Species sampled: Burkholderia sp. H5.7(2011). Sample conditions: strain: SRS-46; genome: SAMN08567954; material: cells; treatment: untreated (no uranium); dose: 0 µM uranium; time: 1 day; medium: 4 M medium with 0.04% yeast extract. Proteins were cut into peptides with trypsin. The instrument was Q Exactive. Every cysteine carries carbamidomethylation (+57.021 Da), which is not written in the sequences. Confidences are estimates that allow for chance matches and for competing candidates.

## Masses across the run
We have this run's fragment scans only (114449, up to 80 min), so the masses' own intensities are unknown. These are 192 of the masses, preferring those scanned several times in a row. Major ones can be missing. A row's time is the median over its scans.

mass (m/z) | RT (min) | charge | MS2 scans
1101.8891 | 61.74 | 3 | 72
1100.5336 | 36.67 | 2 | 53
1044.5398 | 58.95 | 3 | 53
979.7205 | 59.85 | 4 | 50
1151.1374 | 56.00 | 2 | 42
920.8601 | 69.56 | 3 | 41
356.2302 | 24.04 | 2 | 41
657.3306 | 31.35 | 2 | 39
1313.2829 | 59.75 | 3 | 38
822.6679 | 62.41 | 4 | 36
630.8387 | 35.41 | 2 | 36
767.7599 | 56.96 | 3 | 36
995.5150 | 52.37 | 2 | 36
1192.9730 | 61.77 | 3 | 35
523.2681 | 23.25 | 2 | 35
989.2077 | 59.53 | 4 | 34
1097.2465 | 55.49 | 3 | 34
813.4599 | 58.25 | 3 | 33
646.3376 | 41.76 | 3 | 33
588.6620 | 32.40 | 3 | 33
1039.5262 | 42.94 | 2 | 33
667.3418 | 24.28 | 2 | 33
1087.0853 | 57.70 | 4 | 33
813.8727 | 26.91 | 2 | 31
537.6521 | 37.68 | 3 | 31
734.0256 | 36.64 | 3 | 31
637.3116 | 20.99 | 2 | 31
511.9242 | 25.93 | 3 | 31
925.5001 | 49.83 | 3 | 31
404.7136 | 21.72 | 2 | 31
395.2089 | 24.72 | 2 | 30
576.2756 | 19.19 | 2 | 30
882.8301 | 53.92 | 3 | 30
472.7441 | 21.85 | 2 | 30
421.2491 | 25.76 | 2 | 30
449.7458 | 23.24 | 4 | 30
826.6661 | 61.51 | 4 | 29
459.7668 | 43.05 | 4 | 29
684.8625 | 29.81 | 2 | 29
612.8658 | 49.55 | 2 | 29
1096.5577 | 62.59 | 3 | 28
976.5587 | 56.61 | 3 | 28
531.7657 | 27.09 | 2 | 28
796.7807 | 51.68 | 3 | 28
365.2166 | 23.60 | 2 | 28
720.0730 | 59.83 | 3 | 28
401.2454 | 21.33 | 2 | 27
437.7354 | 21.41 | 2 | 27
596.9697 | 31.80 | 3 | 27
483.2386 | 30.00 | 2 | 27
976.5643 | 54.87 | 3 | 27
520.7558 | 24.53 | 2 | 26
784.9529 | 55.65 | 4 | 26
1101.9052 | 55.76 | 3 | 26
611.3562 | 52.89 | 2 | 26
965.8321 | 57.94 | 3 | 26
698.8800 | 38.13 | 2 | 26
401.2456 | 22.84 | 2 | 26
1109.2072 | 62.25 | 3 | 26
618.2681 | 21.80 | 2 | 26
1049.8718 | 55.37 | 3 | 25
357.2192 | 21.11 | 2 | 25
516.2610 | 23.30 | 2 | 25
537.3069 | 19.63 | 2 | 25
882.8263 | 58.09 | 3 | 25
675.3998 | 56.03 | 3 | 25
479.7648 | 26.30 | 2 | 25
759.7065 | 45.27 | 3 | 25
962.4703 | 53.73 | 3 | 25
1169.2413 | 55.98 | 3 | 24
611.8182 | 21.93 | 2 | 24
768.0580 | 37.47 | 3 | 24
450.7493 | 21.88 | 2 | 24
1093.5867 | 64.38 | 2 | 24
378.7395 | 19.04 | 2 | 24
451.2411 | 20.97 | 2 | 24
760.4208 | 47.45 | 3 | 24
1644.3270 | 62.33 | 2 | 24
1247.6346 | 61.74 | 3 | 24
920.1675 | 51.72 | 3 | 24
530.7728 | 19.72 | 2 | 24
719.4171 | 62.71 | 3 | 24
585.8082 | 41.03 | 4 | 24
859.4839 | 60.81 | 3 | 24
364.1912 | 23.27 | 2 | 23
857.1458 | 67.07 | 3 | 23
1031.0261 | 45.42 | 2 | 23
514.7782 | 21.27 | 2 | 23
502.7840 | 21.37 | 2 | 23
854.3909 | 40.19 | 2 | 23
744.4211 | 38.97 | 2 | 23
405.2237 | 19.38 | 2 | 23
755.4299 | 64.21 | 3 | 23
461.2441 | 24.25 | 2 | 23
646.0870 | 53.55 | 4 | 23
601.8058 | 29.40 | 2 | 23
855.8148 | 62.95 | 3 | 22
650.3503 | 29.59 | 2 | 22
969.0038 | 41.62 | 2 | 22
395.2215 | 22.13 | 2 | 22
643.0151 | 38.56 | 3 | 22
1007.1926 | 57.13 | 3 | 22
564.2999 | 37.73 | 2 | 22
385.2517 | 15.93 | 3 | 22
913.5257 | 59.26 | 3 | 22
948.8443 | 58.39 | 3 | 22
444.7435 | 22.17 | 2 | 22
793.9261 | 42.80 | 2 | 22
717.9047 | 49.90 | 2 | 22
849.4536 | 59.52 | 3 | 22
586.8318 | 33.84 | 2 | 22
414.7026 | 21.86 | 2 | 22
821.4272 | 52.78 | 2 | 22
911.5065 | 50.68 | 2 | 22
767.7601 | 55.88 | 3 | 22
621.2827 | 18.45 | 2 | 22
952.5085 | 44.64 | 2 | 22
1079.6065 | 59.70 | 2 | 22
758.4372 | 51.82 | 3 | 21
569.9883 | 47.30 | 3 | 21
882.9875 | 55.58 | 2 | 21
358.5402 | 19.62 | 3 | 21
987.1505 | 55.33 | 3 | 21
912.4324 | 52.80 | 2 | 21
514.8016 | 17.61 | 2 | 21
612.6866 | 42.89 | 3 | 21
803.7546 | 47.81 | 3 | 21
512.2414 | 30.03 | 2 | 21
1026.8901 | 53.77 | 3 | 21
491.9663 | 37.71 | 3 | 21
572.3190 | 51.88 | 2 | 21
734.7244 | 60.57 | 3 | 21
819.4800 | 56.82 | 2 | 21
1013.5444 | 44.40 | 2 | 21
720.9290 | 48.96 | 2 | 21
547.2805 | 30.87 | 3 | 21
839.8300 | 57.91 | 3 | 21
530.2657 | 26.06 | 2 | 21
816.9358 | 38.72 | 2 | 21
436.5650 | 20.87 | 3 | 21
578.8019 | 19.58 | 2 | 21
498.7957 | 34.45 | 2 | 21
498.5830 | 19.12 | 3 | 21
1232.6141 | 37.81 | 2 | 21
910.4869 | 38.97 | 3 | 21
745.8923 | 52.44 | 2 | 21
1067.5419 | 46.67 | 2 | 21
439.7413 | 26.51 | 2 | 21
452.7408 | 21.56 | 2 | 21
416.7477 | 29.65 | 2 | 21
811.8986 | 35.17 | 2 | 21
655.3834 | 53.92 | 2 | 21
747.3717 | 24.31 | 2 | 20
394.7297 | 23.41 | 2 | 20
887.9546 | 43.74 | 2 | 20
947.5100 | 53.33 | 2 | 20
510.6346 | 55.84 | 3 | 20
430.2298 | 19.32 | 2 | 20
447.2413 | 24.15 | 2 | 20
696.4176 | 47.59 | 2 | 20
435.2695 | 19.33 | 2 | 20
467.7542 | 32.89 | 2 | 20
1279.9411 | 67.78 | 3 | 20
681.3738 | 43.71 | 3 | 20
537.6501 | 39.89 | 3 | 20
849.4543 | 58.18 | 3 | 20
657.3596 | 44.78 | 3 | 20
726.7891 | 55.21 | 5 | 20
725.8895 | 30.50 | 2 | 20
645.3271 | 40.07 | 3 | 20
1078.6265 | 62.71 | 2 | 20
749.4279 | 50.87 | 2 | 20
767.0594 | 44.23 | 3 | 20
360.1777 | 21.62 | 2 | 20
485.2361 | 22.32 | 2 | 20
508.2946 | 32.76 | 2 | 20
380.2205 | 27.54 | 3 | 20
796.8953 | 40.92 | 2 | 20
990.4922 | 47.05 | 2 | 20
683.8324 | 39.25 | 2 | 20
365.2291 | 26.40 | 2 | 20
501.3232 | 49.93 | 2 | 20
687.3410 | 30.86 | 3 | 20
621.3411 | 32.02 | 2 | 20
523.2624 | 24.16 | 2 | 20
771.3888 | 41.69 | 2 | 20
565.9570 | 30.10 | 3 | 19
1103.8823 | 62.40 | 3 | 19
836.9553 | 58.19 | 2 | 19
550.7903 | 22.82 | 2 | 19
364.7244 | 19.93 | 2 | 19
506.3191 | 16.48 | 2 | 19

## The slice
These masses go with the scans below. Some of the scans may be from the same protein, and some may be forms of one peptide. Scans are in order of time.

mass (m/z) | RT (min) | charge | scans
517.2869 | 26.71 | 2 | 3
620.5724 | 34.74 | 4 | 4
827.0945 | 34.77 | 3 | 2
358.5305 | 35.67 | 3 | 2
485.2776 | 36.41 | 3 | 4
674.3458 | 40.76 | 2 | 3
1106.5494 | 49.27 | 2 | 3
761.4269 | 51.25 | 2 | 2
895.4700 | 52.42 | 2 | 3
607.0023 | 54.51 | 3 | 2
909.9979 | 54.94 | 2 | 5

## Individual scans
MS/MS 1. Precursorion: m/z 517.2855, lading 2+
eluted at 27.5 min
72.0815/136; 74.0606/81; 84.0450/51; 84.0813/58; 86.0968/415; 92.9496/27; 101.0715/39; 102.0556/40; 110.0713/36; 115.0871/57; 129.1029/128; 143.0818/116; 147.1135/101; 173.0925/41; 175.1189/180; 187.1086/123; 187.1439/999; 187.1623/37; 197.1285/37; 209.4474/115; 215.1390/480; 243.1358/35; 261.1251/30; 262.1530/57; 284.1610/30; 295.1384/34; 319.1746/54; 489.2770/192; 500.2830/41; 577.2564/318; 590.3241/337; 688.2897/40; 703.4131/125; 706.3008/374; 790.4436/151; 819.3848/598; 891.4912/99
Likeliest peptide: AATSLTGISGR
Reliability: almost certain
Ions assigned: [(74.0606, "imm(T)"), (86.0968, "imm(L/I)"), (115.0871, "a2"), (143.0818, "b2"), (175.1189, "y1"), (319.1746, "y3"), (489.2770, "y5"), (590.3241, "y6"), (703.4131, "y7"), (790.4436, "y8"), (891.4912, "y9")]

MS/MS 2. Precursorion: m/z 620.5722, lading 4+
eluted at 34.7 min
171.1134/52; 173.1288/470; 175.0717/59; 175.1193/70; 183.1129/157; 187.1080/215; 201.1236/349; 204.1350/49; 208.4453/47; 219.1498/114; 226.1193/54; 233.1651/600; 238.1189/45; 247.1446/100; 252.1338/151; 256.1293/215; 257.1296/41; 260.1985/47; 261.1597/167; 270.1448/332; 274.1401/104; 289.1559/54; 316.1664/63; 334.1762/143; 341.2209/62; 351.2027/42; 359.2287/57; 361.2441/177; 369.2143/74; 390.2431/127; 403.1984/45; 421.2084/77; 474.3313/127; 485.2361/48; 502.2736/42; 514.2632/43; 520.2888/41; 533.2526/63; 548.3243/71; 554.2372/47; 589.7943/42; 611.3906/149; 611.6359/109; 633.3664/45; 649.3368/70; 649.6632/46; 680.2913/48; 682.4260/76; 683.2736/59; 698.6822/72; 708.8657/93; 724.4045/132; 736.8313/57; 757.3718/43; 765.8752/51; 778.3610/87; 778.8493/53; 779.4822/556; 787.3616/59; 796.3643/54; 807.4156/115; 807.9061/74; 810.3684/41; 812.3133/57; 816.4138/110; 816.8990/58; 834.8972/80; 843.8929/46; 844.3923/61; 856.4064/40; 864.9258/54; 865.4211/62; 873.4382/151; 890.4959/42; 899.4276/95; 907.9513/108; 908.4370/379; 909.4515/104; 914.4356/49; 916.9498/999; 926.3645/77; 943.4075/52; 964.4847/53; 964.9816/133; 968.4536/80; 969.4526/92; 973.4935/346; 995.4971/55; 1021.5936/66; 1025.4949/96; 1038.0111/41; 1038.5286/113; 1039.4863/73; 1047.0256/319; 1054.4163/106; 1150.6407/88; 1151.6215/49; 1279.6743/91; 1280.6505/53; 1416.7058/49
Likeliest peptide: LSSVFISNTNHEENQPAHLTLK
Reliability: almost certain
Ions assigned: [(173.1288, "a2"), (175.0717, "internal-SS"), (183.1129, "b2-H2O"), (187.1080, "internal-SV"), (201.1236, "b2"), (219.1498, "internal-VF-CO"), (226.1193, "internal-QP"), (233.1651, "internal-FI-CO"), (247.1446, "internal-VF"), (256.1293, "internal-SSV-H2O"), (260.1985, "y2"), (261.1597, "internal-FI"), (270.1448, "b3-H2O"), (274.1401, "internal-SSV"), (316.1664, "internal-SVF-H2O"), (334.1762, "internal-SVF"), (361.2441, "y3"), (369.2143, "b4-H2O"), (390.2431, "y7^2"), (421.2084, "internal-SSVF"), (474.3313, "y4"), (520.2888, "internal-PAHLT"), (611.3906, "y5"), (611.6359, "y16^3"), (649.3368, "y17^3"), (682.4260, "y6"), (708.8657, "y12^2"), (757.3718, "y13-NH3^2"), (778.3610, "b14-NH3^2"), (779.4822, "y7"), (807.4156, "y14-H2O^2"), (807.9061, "y14-NH3^2"), (816.4138, "y14^2"), (864.9258, "y15-NH3^2"), (865.4211, "y15-NH3^2 isotope"), (873.4382, "y15^2"), (899.4276, "b16^2"), (907.9513, "y16-H2O^2"), (908.4370, "y16-NH3^2"), (916.9498, "y16^2"), (964.4847, "y17-H2O^2"), (964.9816, "y17-NH3^2"), (973.4935, "y17^2"), (1021.5936, "y9"), (1038.0111, "y18-H2O^2"), (1038.5286, "y18-NH3^2"), (1047.0256, "y18^2"), (1150.6407, "y10"), (1279.6743, "y11")]

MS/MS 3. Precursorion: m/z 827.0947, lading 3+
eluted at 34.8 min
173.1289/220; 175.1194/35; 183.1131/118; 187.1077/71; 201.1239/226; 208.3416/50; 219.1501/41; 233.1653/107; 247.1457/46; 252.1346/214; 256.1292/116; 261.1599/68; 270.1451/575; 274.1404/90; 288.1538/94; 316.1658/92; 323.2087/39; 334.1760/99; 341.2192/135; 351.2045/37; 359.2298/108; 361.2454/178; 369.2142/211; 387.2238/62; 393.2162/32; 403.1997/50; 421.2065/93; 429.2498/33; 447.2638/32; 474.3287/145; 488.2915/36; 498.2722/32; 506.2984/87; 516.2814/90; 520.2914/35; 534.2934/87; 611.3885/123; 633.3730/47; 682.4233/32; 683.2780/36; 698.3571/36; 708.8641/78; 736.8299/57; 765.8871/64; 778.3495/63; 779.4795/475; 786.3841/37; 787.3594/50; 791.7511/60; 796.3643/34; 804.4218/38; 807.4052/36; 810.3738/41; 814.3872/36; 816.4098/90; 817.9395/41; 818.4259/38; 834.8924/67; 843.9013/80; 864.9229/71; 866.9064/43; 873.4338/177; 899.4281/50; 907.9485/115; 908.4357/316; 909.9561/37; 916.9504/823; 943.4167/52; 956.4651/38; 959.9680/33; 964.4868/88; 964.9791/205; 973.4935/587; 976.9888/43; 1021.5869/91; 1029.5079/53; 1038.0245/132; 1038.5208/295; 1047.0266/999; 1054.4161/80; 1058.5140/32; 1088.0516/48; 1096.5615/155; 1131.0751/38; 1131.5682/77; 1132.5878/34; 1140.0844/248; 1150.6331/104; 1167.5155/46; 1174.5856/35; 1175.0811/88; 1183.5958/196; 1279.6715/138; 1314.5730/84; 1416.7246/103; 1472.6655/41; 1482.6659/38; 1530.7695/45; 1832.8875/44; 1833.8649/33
The same neutral mass as scan 2, in a different charge state and at about the same time. Shared peaks include scan 2's y10, y11, y12^2, y14^2, y15^2, y16^2, y17^2 and y18^2.
Likeliest peptide: LSSVFISNTNHEENQPAHLTLK
Reliability: almost certain
Ions assigned: [(173.1289, "a2"), (183.1131, "b2-H2O"), (187.1077, "internal-SV"), (201.1239, "b2"), (219.1501, "internal-VF-CO"), (233.1653, "internal-FI-CO"), (247.1457, "internal-VF"), (256.1292, "internal-SSV-H2O"), (261.1599, "internal-FI"), (270.1451, "b3-H2O"), (274.1404, "internal-SSV"), (288.1538, "b3"), (316.1658, "internal-SVF-H2O"), (334.1760, "internal-SVF"), (359.2298, "a4"), (361.2454, "y3"), (369.2142, "b4-H2O"), (387.2238, "b4"), (421.2065, "internal-SSVF"), (447.2638, "internal-SVFI"), (474.3287, "y4"), (506.2984, "a5"), (516.2814, "b5-H2O"), (520.2914, "internal-PAHLT"), (534.2934, "b5"), (611.3885, "y5"), (633.3730, "internal-PAHLTL"), (682.4233, "y6"), (708.8641, "y12^2"), (765.8871, "y13^2"), (778.3495, "b14-NH3^2"), (779.4795, "y7"), (807.4052, "y14-H2O^2"), (816.4098, "y14^2"), (864.9229, "y15-NH3^2"), (873.4338, "y15^2"), (899.4281, "b16^2"), (907.9485, "y16-H2O^2"), (908.4357, "y16-NH3^2"), (916.9504, "y16^2"), (964.4868, "y17-H2O^2"), (964.9791, "y17-NH3^2"), (973.4935, "y17^2"), (1021.5869, "y9"), (1038.0245, "y18-H2O^2"), (1038.5208, "y18-NH3^2"), (1047.0266, "y18^2"), (1088.0516, "y19-NH3^2"), (1096.5615, "y19^2"), (1131.0751, "y20-H2O^2"), (1131.5682, "y20-NH3^2"), (1140.0844, "y20^2"), (1150.6331, "y10"), (1174.5856, "y21-H2O^2"), (1175.0811, "y21-NH3^2"), (1183.5958, "y21^2"), (1279.6715, "y11"), (1416.7246, "y12"), (1530.7695, "y13"), (1832.8875, "y16")]

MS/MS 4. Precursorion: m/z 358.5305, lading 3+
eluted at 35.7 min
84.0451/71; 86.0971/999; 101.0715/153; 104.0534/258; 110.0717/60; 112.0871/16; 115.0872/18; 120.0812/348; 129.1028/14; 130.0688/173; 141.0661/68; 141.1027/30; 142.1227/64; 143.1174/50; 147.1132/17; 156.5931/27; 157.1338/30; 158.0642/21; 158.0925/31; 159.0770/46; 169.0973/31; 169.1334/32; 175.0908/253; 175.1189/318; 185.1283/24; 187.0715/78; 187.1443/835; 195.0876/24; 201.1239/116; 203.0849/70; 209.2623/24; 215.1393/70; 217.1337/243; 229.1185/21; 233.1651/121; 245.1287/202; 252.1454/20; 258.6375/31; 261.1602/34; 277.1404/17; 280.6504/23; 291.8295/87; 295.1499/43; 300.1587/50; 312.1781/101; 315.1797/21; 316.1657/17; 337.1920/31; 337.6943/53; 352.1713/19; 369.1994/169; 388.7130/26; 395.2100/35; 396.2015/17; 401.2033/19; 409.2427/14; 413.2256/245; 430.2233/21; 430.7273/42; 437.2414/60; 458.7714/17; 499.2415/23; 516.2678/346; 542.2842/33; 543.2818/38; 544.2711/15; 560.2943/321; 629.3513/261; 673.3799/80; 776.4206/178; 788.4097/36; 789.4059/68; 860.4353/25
Likeliest peptide: TIADIFTHR
Reliability: almost certain
Ions assigned: [(86.0971, "imm(L/I)"), (110.0717, "imm(H)"), (112.0871, "imm(R-NH3)"), (120.0812, "imm(F)"), (156.5931, "y2^2"), (157.1338, "internal-IA-CO"), (158.0925, "y1-NH3"), (159.0770, "internal-AD-CO"), (175.1189, "y1"), (185.1283, "internal-IA"), (187.0715, "internal-AD"), (187.1443, "a2"), (201.1239, "internal-DI-CO"), (215.1393, "b2"), (229.1185, "internal-DI"), (233.1651, "internal-IF-CO"), (261.1602, "internal-IF"), (280.6504, "y4^2"), (295.1499, "y2-NH3"), (312.1781, "y2"), (337.1920, "y5^2"), (396.2015, "y3-NH3"), (401.2033, "b4"), (413.2256, "y3"), (430.2233, "y7^2"), (542.2842, "y4-H2O"), (560.2943, "y4"), (673.3799, "y5"), (788.4097, "y6")]
Apparently also in the isolation window: MAPFIFGHR, charge 3, m/z 359.19; its peaks: b2 203.0849, y3 369.1994, y4 516.2678, y5 629.3513, y6 776.4206

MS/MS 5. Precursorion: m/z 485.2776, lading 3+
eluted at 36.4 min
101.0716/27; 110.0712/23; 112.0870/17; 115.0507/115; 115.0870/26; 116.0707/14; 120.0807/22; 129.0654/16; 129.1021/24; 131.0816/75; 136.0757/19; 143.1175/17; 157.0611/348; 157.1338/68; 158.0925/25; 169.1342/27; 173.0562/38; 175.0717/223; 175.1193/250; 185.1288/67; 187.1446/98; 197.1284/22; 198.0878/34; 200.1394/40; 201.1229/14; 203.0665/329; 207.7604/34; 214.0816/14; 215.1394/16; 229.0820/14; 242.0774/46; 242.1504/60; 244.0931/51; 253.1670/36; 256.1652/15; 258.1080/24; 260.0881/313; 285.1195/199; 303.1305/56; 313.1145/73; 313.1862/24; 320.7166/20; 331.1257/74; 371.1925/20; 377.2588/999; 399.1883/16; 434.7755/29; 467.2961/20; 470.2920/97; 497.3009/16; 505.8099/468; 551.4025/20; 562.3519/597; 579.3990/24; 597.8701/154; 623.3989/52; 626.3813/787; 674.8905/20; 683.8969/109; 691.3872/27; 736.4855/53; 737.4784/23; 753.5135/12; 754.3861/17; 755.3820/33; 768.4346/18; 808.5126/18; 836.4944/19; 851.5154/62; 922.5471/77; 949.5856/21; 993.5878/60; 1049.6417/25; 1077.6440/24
Likeliest peptide: SDGALAADIRPLVR
Reliability: almost certain
Ions assigned: [(101.0716, "internal-GA-CO"), (112.0870, "imm(R-NH3)"), (129.0654, "internal-GA"), (157.1338, "internal-AL-CO"), (158.0925, "y1-NH3"), (173.0562, "internal-DG"), (175.0717, "a2"), (175.1193, "y1"), (185.1288, "internal-AL"), (203.0665, "b2"), (242.0774, "b3-H2O"), (242.1504, "internal-GAL"), (244.0931, "internal-DGA"), (256.1652, "internal-ALA"), (258.1080, "internal-AAD"), (260.0881, "b3"), (303.1305, "a4"), (313.1145, "b4-H2O"), (313.1862, "internal-GALA"), (320.7166, "y5^2"), (331.1257, "b4"), (371.1925, "internal-LAAD"), (377.2588, "y6^2"), (434.7755, "y7^2"), (467.2961, "y4-NH3"), (470.2920, "y8^2"), (497.3009, "y9-NH3^2"), (505.8099, "y9^2"), (562.3519, "y10^2"), (597.8701, "y11^2"), (623.3989, "y5-NH3"), (626.3813, "y12^2"), (674.8905, "y13-H2O^2"), (683.8969, "y13^2"), (736.4855, "y6-NH3"), (753.5135, "y6"), (851.5154, "y7-NH3"), (922.5471, "y8-NH3"), (993.5878, "y9-NH3")]

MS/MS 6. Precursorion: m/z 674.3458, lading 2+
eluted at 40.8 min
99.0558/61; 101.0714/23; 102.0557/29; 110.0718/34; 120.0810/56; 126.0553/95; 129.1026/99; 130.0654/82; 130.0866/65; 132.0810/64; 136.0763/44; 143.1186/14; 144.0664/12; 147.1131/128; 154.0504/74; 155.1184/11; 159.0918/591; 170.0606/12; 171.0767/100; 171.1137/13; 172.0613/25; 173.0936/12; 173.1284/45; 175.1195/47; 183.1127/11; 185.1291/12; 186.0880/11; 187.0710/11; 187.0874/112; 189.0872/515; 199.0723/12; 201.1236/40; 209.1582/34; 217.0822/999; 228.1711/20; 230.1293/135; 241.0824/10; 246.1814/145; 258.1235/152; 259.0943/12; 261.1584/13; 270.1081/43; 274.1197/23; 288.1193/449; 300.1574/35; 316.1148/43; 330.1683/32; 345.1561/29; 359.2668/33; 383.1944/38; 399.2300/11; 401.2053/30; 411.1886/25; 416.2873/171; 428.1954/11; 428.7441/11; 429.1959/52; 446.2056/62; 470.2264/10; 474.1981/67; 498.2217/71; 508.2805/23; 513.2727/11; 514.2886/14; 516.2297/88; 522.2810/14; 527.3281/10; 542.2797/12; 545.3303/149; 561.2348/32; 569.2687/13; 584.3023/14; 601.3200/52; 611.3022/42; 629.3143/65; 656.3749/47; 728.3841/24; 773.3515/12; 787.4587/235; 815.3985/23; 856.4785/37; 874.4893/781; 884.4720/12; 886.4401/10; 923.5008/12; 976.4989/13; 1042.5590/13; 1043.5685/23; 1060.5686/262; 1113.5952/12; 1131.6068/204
Likeliest peptide: SEAWSLEEGIVK
Reliability: almost certain
Ions assigned: [(102.0557, "imm(E)"), (129.1026, "y1-H2O"), (130.0866, "y1-NH3"), (143.1186, "internal-GI-CO"), (147.1131, "y1"), (159.0918, "imm(W)"), (171.1137, "internal-GI"), (173.1284, "internal-SL-CO"), (183.1127, "internal-SL-H2O"), (187.0710, "internal-EG"), (189.0872, "a2"), (199.0723, "b2-H2O"), (201.1236, "internal-SL"), (217.0822, "b2"), (228.1711, "y2-H2O"), (230.1293, "internal-AW-CO"), (241.0824, "internal-EE-H2O"), (246.1814, "y2"), (258.1235, "internal-AW"), (259.0943, "internal-EE"), (270.1081, "b3-H2O"), (274.1197, "internal-WS"), (288.1193, "b3"), (300.1574, "internal-EGI"), (316.1148, "internal-EEG"), (330.1683, "internal-SLE"), (345.1561, "internal-AWS"), (359.2668, "y3"), (416.2873, "y4"), (428.7441, "y8-H2O^2"), (429.1959, "internal-LEEG"), (446.2056, "a4"), (474.1981, "b4"), (545.3303, "y5"), (561.2348, "b5"), (787.4587, "y7"), (856.4785, "y8-H2O"), (874.4893, "y8"), (1042.5590, "y9-H2O"), (1060.5686, "y9"), (1113.5952, "y10-H2O"), (1131.6068, "y10")]

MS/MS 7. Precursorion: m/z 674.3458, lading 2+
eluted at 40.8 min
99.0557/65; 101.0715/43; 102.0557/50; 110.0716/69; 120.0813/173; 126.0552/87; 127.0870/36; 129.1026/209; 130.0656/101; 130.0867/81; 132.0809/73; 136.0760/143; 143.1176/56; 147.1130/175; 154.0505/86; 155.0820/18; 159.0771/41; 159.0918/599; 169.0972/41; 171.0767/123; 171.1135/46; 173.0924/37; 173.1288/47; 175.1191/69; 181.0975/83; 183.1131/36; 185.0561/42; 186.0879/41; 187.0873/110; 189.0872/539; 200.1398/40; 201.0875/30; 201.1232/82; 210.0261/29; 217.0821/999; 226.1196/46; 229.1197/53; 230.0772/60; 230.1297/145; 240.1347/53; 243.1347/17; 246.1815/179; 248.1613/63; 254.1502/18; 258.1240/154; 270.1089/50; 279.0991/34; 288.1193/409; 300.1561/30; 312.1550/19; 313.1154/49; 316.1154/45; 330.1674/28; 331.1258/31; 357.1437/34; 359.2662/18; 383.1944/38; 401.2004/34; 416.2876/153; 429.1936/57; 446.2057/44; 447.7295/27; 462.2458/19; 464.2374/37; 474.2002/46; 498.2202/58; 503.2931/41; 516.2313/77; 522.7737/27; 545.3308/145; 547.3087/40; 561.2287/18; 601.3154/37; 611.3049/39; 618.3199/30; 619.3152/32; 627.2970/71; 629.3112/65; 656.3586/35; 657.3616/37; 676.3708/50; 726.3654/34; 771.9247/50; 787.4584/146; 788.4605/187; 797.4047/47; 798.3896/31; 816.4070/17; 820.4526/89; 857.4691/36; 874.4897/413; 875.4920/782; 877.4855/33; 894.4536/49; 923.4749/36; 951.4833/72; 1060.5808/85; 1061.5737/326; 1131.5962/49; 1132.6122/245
Same precursor as scan 6 and at about the same time. The peaks in common include that scan's y1, y2, y3, y4, y5, y7, y8 and y10.
Likeliest peptide: SEAWSLEEGIVK
Reliability: almost certain
Ions assigned: [(102.0557, "imm(E)"), (129.1026, "y1-H2O"), (130.0867, "y1-NH3"), (143.1176, "internal-GI-CO"), (147.1130, "y1"), (159.0918, "imm(W)"), (171.1135, "internal-GI"), (173.0924, "internal-EA-CO"), (173.1288, "internal-SL-CO"), (183.1131, "internal-SL-H2O"), (189.0872, "a2"), (201.0875, "internal-EA"), (201.1232, "internal-SL"), (217.0821, "b2"), (230.1297, "internal-AW-CO"), (243.1347, "internal-LE"), (246.1815, "y2"), (258.1240, "internal-AW"), (270.1089, "b3-H2O"), (288.1193, "b3"), (300.1561, "internal-EGI"), (312.1550, "internal-SLE-H2O"), (316.1154, "internal-EEG"), (330.1674, "internal-SLE"), (359.2662, "y3"), (416.2876, "y4"), (446.2057, "a4"), (474.2002, "b4"), (545.3308, "y5"), (561.2287, "b5"), (656.3586, "y6-H2O"), (787.4584, "y7"), (857.4691, "y8-NH3"), (874.4897, "y8"), (1131.5962, "y10")]

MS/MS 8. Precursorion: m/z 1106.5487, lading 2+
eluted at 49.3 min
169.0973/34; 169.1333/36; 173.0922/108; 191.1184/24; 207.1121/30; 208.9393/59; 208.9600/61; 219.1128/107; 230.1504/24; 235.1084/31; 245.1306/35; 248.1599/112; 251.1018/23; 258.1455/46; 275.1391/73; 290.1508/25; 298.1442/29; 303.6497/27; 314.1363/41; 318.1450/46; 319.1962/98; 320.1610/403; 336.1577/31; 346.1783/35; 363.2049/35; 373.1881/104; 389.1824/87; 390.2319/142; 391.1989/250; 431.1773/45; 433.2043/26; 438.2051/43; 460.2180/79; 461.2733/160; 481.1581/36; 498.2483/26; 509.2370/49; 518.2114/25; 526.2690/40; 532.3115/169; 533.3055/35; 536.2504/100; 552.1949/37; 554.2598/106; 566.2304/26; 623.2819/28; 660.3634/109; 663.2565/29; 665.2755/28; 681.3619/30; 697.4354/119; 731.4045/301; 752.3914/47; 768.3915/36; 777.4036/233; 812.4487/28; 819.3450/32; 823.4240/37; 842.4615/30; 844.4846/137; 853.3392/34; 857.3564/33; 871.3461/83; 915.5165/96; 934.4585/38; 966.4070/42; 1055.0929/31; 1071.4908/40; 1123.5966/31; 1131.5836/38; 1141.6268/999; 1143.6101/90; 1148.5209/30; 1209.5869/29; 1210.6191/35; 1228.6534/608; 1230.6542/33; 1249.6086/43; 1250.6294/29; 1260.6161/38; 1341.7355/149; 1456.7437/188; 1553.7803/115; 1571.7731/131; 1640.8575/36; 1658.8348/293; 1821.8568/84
Likeliest peptide: TAFAYSDDLSPEAIAQAAAATK
Reliability: almost certain
Ions assigned: [(173.0922, "b2"), (191.1184, "internal-AF-CO"), (207.1121, "internal-AY-CO"), (219.1128, "internal-AF"), (230.1504, "y2-H2O"), (235.1084, "internal-AY"), (248.1599, "y2"), (251.1018, "internal-YS"), (290.1508, "internal-AFA"), (314.1363, "internal-SPE"), (319.1962, "y3"), (320.1610, "b3"), (363.2049, "a4"), (373.1881, "b4-H2O"), (390.2319, "y4"), (391.1989, "b4"), (431.1773, "internal-SDDL"), (461.2733, "y5"), (481.1581, "internal-YSDD"), (526.2690, "a5"), (532.3115, "y6"), (536.2504, "b5-H2O"), (554.2598, "b5"), (623.2819, "b6-H2O"), (660.3634, "y7"), (731.4045, "y8"), (777.4036, "y16-H2O^2"), (844.4846, "y9"), (853.3392, "b8-H2O"), (871.3461, "b8"), (915.5165, "y10"), (966.4070, "b9-H2O"), (1123.5966, "y12-H2O"), (1141.6268, "y12"), (1210.6191, "y13-H2O"), (1228.6534, "y13"), (1341.7355, "y14"), (1456.7437, "y15"), (1553.7803, "y16-H2O"), (1571.7731, "y16"), (1658.8348, "y17"), (1821.8568, "y18")]

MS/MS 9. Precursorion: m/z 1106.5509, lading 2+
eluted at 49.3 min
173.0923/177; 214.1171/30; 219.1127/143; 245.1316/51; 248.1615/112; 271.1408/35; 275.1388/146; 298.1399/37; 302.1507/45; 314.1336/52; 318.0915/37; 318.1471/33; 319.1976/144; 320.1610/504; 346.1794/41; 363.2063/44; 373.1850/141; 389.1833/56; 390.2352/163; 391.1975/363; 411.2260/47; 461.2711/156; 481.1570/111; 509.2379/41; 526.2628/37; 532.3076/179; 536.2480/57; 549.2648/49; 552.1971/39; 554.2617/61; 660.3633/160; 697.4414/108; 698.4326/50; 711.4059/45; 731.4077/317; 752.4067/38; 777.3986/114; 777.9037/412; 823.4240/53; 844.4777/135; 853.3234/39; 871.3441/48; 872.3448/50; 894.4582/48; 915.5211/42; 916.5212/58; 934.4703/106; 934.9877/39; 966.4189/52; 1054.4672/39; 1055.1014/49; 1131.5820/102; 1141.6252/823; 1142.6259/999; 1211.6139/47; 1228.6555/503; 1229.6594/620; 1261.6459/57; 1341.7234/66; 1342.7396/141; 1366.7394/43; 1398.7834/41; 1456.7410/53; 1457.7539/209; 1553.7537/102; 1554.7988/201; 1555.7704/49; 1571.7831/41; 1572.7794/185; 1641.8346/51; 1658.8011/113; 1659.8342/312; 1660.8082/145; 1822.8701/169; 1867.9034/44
Same precursor as scan 8 and at about the same time. The peaks in common include scan 8's y9, y10, y12, y13, y14, y15, y16 and y17.
Likeliest peptide: TAFAYSDDLSPEAIAQAAAATK
Reliability: almost certain
Ions assigned: [(173.0923, "b2"), (214.1171, "internal-AAA"), (219.1127, "internal-AF"), (248.1615, "y2"), (271.1408, "internal-AQA"), (298.1399, "internal-PEA"), (302.1507, "b3-H2O"), (314.1336, "internal-SPE"), (318.0915, "internal-SDD"), (319.1976, "y3"), (320.1610, "b3"), (373.1850, "b4-H2O"), (390.2352, "y4"), (391.1975, "b4"), (411.2260, "internal-PEAI"), (461.2711, "y5"), (481.1570, "internal-YSDD"), (526.2628, "a5"), (532.3076, "y6"), (536.2480, "b5-H2O"), (554.2617, "b5"), (660.3633, "y7"), (731.4077, "y8"), (777.3986, "y16-H2O^2"), (844.4777, "y9"), (853.3234, "b8-H2O"), (871.3441, "b8"), (872.3448, "b8 isotope"), (915.5211, "y10"), (966.4189, "b9-H2O"), (1141.6252, "y12"), (1142.6259, "y12 isotope"), (1211.6139, "y13-NH3"), (1228.6555, "y13"), (1229.6594, "y13 isotope"), (1341.7234, "y14"), (1456.7410, "y15"), (1553.7537, "y16-H2O"), (1571.7831, "y16"), (1658.8011, "y17"), (1822.8701, "b18")]

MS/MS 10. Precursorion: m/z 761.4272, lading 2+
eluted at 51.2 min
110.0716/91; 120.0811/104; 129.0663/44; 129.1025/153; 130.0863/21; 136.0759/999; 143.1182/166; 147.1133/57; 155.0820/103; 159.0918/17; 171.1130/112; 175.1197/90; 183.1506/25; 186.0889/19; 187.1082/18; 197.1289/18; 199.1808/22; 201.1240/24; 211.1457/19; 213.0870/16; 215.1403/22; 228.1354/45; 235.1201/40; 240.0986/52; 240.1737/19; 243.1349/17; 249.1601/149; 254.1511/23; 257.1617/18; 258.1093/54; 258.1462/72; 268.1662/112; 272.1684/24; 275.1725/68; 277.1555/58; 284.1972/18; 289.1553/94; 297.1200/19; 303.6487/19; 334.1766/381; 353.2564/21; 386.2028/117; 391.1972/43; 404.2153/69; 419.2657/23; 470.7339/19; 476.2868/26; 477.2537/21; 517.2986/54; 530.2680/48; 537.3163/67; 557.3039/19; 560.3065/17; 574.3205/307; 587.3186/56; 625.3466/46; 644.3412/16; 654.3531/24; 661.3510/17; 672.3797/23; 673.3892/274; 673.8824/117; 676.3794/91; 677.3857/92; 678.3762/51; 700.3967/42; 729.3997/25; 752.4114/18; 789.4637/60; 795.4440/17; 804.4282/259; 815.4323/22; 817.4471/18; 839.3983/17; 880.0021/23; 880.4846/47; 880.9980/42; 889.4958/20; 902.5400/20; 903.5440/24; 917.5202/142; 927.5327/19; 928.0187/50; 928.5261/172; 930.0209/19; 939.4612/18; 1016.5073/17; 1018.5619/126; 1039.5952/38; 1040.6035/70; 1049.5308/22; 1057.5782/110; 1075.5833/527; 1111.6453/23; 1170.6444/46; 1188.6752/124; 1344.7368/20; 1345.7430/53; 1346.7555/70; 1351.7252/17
Likeliest peptide: GLYLGTLMVGLEQK
Reliability: about even
Runners-up: GLYLGTLMVGIEQK (about even)
I/L variants: identical fragment masses.
Ions assigned (top candidate): [(129.1025, "y1-H2O"), (130.0863, "y1-NH3"), (136.0759, "imm(Y)"), (143.1182, "a2"), (147.1133, "y1"), (171.1130, "b2"), (197.1289, "internal-TL-H2O"), (215.1403, "internal-TL"), (240.0986, "internal-EQ-H2O"), (243.1349, "internal-LE"), (249.1601, "internal-LY-CO"), (257.1617, "y2-H2O"), (258.1093, "internal-EQ"), (258.1462, "y2-NH3"), (275.1725, "y2"), (277.1555, "internal-LY"), (334.1766, "b3"), (386.2028, "y3-H2O"), (404.2153, "y3"), (517.2986, "y4"), (574.3205, "y5"), (587.3186, "b6-H2O"), (673.3892, "y6"), (700.3967, "b7-H2O"), (752.4114, "p-H2O^2"), (804.4282, "y7"), (917.5202, "y8"), (1018.5619, "y9"), (1057.5782, "y10-H2O"), (1075.5833, "y10"), (1188.6752, "y11"), (1351.7252, "y12")]

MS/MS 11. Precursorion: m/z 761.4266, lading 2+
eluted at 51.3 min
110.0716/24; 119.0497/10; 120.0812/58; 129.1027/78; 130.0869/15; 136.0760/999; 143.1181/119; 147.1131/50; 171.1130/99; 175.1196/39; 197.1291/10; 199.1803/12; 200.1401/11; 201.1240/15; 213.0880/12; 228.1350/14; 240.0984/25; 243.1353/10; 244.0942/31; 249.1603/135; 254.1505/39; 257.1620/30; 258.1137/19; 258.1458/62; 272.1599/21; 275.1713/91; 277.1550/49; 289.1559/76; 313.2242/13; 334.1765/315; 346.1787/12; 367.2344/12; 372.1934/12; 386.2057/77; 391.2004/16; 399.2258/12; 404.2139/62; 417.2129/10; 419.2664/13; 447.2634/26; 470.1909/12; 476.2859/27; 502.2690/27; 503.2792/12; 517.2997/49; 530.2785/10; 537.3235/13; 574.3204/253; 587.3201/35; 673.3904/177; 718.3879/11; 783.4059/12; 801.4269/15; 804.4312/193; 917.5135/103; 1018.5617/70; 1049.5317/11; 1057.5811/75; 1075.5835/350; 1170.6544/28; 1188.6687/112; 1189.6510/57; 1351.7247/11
Likeliest peptide: GLYLGTLMVGLEQK
Reliability: about even
Runners-up: GLYLGTLMVGIEQK (about even)
I/L variants: identical fragment masses.
Ions assigned (top candidate): [(129.1027, "y1-H2O"), (130.0869, "y1-NH3"), (136.0760, "imm(Y)"), (143.1181, "a2"), (147.1131, "y1"), (171.1130, "b2"), (243.1353, "internal-LE"), (249.1603, "internal-LY-CO"), (254.1505, "internal-LGT-H2O"), (257.1620, "y2-H2O"), (258.1458, "y2-NH3"), (272.1599, "internal-LGT"), (275.1713, "y2"), (277.1550, "internal-LY"), (334.1765, "b3"), (346.1787, "internal-TLM"), (386.2057, "y3-H2O"), (399.2258, "internal-VGLE"), (404.2139, "y3"), (419.2664, "a4"), (447.2634, "b4"), (517.2997, "y4"), (574.3204, "y5"), (587.3201, "b6-H2O"), (673.3904, "y6"), (804.4312, "y7"), (917.5135, "y8"), (1018.5617, "y9"), (1057.5811, "y10-H2O"), (1075.5835, "y10"), (1170.6544, "y11-H2O"), (1188.6687, "y11"), (1351.7247, "y12")]

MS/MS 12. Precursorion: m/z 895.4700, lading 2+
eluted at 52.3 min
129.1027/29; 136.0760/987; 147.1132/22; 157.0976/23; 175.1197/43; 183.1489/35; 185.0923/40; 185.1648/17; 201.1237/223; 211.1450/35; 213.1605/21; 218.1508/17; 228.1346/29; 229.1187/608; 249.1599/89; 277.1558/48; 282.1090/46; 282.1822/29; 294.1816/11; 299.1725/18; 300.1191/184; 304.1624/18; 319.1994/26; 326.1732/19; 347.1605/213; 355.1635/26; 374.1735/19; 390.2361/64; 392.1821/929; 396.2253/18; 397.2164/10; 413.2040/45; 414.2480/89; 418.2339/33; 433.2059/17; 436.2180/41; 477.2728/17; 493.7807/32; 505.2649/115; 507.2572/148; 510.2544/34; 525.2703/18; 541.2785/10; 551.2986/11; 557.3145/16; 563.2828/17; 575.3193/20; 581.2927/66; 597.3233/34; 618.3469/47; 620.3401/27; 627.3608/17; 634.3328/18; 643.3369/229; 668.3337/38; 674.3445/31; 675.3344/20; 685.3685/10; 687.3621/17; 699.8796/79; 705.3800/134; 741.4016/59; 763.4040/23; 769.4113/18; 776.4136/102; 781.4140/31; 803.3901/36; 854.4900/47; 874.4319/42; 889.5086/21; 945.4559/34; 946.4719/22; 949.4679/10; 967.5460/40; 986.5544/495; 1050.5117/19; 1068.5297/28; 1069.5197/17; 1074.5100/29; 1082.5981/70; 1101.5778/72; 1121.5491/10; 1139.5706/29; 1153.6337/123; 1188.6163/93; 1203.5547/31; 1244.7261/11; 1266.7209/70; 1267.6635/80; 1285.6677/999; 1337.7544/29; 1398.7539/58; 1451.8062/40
Likeliest peptide: DLYLPSDPLASLDATAK
Reliability: almost certain
Ions assigned: [(129.1027, "y1-H2O"), (136.0760, "imm(Y)"), (147.1132, "y1"), (157.0976, "internal-PS-CO"), (183.1489, "internal-LP-CO"), (185.0923, "internal-PS"), (201.1237, "a2"), (211.1450, "internal-LP"), (218.1508, "y2"), (229.1187, "b2"), (249.1599, "internal-LY-CO"), (277.1558, "internal-LY"), (282.1090, "internal-PSD-H2O"), (282.1822, "internal-PLA"), (300.1191, "internal-PSD"), (319.1994, "y3"), (326.1732, "internal-DPL"), (374.1735, "b3-H2O"), (390.2361, "y4"), (392.1821, "b3"), (413.2040, "internal-LPSD"), (477.2728, "a4"), (493.7807, "y10^2"), (505.2649, "b4"), (510.2544, "internal-PSDPL"), (551.2986, "y11^2"), (581.2927, "internal-PSDPLA"), (597.3233, "internal-PLASLD"), (618.3469, "y6"), (634.3328, "y13-H2O^2"), (643.3369, "y13^2"), (687.3621, "y7-H2O"), (699.8796, "y14^2"), (705.3800, "y7"), (776.4136, "y8"), (781.4140, "y15^2"), (889.5086, "y9"), (986.5544, "y10"), (1101.5778, "y11"), (1188.6163, "y12"), (1267.6635, "b12-H2O"), (1285.6677, "b12"), (1398.7539, "y14")]
Apparently also in the isolation window: IVMNVQIQSPEQLEEAAEQIEER, charge 3, m/z 895.11; its peaks: y1 175.1197, b2 213.1605, y2 304.1624, y3 433.2059, b5 557.3145, y5 674.3445, b6 685.3685, y6 803.3901, y7 874.4319, y9 1074.5100, y10 1203.5547

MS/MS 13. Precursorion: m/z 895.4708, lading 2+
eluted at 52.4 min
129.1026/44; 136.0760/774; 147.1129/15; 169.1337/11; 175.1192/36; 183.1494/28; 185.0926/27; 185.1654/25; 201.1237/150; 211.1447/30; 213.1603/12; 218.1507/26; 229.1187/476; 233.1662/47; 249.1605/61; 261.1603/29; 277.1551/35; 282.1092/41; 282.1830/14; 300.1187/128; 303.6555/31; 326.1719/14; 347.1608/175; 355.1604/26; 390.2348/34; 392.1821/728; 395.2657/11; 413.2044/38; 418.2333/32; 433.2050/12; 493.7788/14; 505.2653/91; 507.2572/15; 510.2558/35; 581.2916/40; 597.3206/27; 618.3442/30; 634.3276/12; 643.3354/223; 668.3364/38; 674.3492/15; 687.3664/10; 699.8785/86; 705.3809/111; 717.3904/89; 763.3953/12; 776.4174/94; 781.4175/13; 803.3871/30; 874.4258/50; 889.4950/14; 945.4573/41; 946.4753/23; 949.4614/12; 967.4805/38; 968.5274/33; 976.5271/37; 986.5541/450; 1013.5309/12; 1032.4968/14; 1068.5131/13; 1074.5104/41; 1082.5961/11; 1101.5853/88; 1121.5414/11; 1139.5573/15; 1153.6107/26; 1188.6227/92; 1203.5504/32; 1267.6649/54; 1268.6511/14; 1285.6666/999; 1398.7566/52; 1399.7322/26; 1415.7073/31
Same precursor as scan 12 and at about the same time. The peaks in common include that scan's y10, y10^2, y11, y12, y13^2, y14, y14^2 and y15^2.
Likeliest peptide: DLYLPSDPLASLDATAK
Reliability: almost certain
Ions assigned: [(129.1026, "y1-H2O"), (136.0760, "imm(Y)"), (147.1129, "y1"), (183.1494, "internal-LP-CO"), (185.0926, "internal-PS"), (201.1237, "a2"), (211.1447, "internal-LP"), (218.1507, "y2"), (229.1187, "b2"), (249.1605, "internal-LY-CO"), (277.1551, "internal-LY"), (282.1092, "internal-PSD-H2O"), (282.1830, "internal-PLA"), (300.1187, "internal-PSD"), (326.1719, "internal-DPL"), (390.2348, "y4"), (392.1821, "b3"), (413.2044, "internal-LPSD"), (493.7788, "y10^2"), (505.2653, "b4"), (510.2558, "internal-PSDPL"), (581.2916, "internal-PSDPLA"), (618.3442, "y6"), (634.3276, "y13-H2O^2"), (643.3354, "y13^2"), (687.3664, "y7-H2O"), (699.8785, "y14^2"), (705.3809, "y7"), (776.4174, "y8"), (781.4175, "y15^2"), (889.4950, "y9"), (986.5541, "y10"), (1101.5853, "y11"), (1188.6227, "y12"), (1267.6649, "b12-H2O"), (1268.6511, "y13-NH3"), (1285.6666, "b12"), (1398.7566, "y14")]
Apparently also in the isolation window: IVMNVQIQSPEQLEEAAEQIEER, charge 3, m/z 895.11; its peaks: y1 175.1192, b2 213.1603, y3 433.2050, y5 674.3492, y6 803.3871, y7 874.4258, y9 1074.5104, y10 1203.5504

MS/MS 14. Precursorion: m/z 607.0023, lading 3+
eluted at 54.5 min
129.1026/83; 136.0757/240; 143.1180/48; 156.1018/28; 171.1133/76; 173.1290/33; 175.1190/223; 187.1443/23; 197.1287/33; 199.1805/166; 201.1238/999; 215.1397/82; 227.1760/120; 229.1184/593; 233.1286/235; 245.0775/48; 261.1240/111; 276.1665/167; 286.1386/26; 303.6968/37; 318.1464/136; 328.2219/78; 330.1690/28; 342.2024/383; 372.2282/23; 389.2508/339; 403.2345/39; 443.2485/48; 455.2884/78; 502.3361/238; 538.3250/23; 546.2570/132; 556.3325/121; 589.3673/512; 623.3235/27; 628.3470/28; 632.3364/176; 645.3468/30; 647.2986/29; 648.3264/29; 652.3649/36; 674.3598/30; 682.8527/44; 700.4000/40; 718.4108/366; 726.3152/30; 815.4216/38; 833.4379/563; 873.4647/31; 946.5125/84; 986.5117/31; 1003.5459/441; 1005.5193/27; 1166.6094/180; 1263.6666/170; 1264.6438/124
Likeliest peptide: DILLTPYGLDESLLTR
Reliability: almost certain
Ions assigned: [(136.0757, "imm(Y)"), (143.1180, "internal-GL-CO"), (171.1133, "internal-GL"), (175.1190, "y1"), (187.1443, "internal-LT-CO"), (197.1287, "internal-LT-H2O"), (199.1805, "internal-IL-CO"), (201.1238, "a2"), (215.1397, "internal-LT"), (227.1760, "internal-IL"), (229.1184, "b2"), (233.1286, "internal-PY-CO"), (245.0775, "internal-DE"), (261.1240, "internal-PY"), (276.1665, "y2"), (286.1386, "internal-GLD"), (318.1464, "internal-PYG"), (328.2219, "internal-LLT"), (330.1690, "internal-ESL"), (342.2024, "b3"), (372.2282, "y3-NH3"), (389.2508, "y3"), (443.2485, "internal-ESLL"), (455.2884, "b4"), (502.3361, "y4"), (538.3250, "b5-H2O"), (546.2570, "internal-PYGLD"), (556.3325, "b5"), (589.3673, "y5"), (623.3235, "y11-H2O^2"), (632.3364, "y11^2"), (682.8527, "y12^2"), (700.4000, "y6-H2O"), (718.4108, "y6"), (815.4216, "y7-H2O"), (833.4379, "y7"), (873.4647, "b8"), (946.5125, "y8"), (986.5117, "y9-NH3"), (1003.5459, "y9"), (1166.6094, "y10"), (1263.6666, "y11")]

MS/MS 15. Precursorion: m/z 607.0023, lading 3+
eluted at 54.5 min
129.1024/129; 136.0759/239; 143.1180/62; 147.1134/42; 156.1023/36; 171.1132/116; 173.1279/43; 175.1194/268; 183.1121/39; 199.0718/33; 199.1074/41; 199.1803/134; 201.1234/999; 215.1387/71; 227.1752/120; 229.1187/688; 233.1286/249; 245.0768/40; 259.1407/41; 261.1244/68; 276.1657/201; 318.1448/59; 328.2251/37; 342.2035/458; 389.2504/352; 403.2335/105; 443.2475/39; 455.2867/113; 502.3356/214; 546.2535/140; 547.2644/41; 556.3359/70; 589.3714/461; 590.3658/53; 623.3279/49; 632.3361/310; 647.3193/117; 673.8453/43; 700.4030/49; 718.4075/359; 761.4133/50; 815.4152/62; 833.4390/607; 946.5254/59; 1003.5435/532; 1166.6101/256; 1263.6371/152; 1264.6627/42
Same precursor as scan 14 and at about the same time. Recurring here: scan 14's y4, y5, y6, y7, y8, y9, y10 and y11^2.
Likeliest peptide: DILLTPYGLDESLLTR
Reliability: almost certain
Ions assigned: [(136.0759, "imm(Y)"), (143.1180, "internal-GL-CO"), (171.1132, "internal-GL"), (175.1194, "y1"), (199.1074, "internal-TP"), (199.1803, "internal-IL-CO"), (201.1234, "a2"), (215.1387, "internal-LT"), (227.1752, "internal-IL"), (229.1187, "b2"), (233.1286, "internal-PY-CO"), (245.0768, "internal-DE"), (259.1407, "y2-NH3"), (261.1244, "internal-PY"), (276.1657, "y2"), (318.1448, "internal-PYG"), (328.2251, "internal-LLT"), (342.2035, "b3"), (389.2504, "y3"), (443.2475, "internal-ESLL"), (455.2867, "b4"), (502.3356, "y4"), (546.2535, "internal-PYGLD"), (556.3359, "b5"), (589.3714, "y5"), (623.3279, "y11-H2O^2"), (632.3361, "y11^2"), (673.8453, "y12-H2O^2"), (700.4030, "y6-H2O"), (718.4075, "y6"), (833.4390, "y7"), (946.5254, "y8"), (1003.5435, "y9"), (1166.6101, "y10")]

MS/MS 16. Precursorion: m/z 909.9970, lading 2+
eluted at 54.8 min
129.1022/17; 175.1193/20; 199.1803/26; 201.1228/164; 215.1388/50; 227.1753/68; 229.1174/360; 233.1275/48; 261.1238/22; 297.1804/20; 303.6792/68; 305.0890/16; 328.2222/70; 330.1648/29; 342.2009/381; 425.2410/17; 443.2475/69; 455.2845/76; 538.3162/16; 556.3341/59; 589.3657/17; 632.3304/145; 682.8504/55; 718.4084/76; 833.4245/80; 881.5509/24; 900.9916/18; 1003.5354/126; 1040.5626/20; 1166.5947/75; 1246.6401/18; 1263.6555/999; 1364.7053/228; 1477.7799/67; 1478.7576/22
Same neutral mass as scan 14, at another charge and at about the same time. Shared peaks include scan 14's y5, y6, y7, y9, y10, y11, y11^2 and y12^2.
Likeliest peptide: DILLTPYGLDESLLTR
Reliability: almost certain
Ions assigned: [(175.1193, "y1"), (199.1803, "internal-IL-CO"), (201.1228, "a2"), (215.1388, "internal-LT"), (227.1753, "internal-IL"), (229.1174, "b2"), (233.1275, "internal-PY-CO"), (261.1238, "internal-PY"), (328.2222, "internal-LLT"), (330.1648, "internal-ESL"), (342.2009, "b3"), (443.2475, "internal-ESLL"), (455.2845, "b4"), (538.3162, "b5-H2O"), (556.3341, "b5"), (589.3657, "y5"), (632.3304, "y11^2"), (682.8504, "y12^2"), (718.4084, "y6"), (833.4245, "y7"), (900.9916, "p-H2O^2"), (1003.5354, "y9"), (1166.5947, "y10"), (1246.6401, "y11-NH3"), (1263.6555, "y11"), (1364.7053, "y12"), (1477.7799, "y13")]

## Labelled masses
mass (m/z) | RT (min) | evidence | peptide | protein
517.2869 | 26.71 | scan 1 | AATSLTGISGR | Modulator of DNA gyrase family protein (A0AA89CJ87)
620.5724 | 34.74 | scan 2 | LSSVFISNTNHEENQPAHLTLK | Electron transfer flavoprotein-ubiquinone oxidoreductase (A0ABN5D020)
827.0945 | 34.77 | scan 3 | LSSVFISNTNHEENQPAHLTLK | Electron transfer flavoprotein-ubiquinone oxidoreductase (A0ABN5D020)
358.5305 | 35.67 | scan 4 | TIADIFTHR | Modulator of DNA gyrase family protein (A0AA89CJ87)
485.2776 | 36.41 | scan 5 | SDGALAADIRPLVR | Modulator of DNA gyrase family protein (A0AA89CJ87)
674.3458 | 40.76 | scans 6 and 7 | SEAWSLEEGIVK | Modulator of DNA gyrase family protein (A0AA89CJ87)
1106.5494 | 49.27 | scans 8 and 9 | TAFAYSDDLSPEAIAQAAAATK | Modulator of DNA gyrase family protein (A0AA89CJ87)
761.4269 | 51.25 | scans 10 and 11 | GLYLGTLMVGLEQK (I or L uncertain) | Electron transfer flavoprotein-ubiquinone oxidoreductase (A0ABN5D020)
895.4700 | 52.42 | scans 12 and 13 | DLYLPSDPLASLDATAK | Modulator of DNA gyrase family protein (A0AA89CJ87)
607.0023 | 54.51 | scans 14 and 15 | DILLTPYGLDESLLTR | Modulator of DNA gyrase family protein (A0AA89CJ87)
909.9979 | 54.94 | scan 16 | DILLTPYGLDESLLTR | Modulator of DNA gyrase family protein (A0AA89CJ87)

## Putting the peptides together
- Scans 1, 4, 5, 6, 7, 8, 9, 12, 13, 14, 15 and 16: 7 peptides of Modulator of DNA gyrase family protein (DM43_2557, A0AA89CJ87, Burkholderia cepacia). These scans cover residues 16-40, 53-64, 84-105, 119-146 and 183-196 of its 488 residues.
- Scans 2, 3, 10 and 11: 2 peptides of Electron transfer flavoprotein-ubiquinone oxidoreductase (CO711_19460, A0ABN5D020, Burkholderia cepacia). These scans cover residues 404-417 and 460-481 of its 557 residues.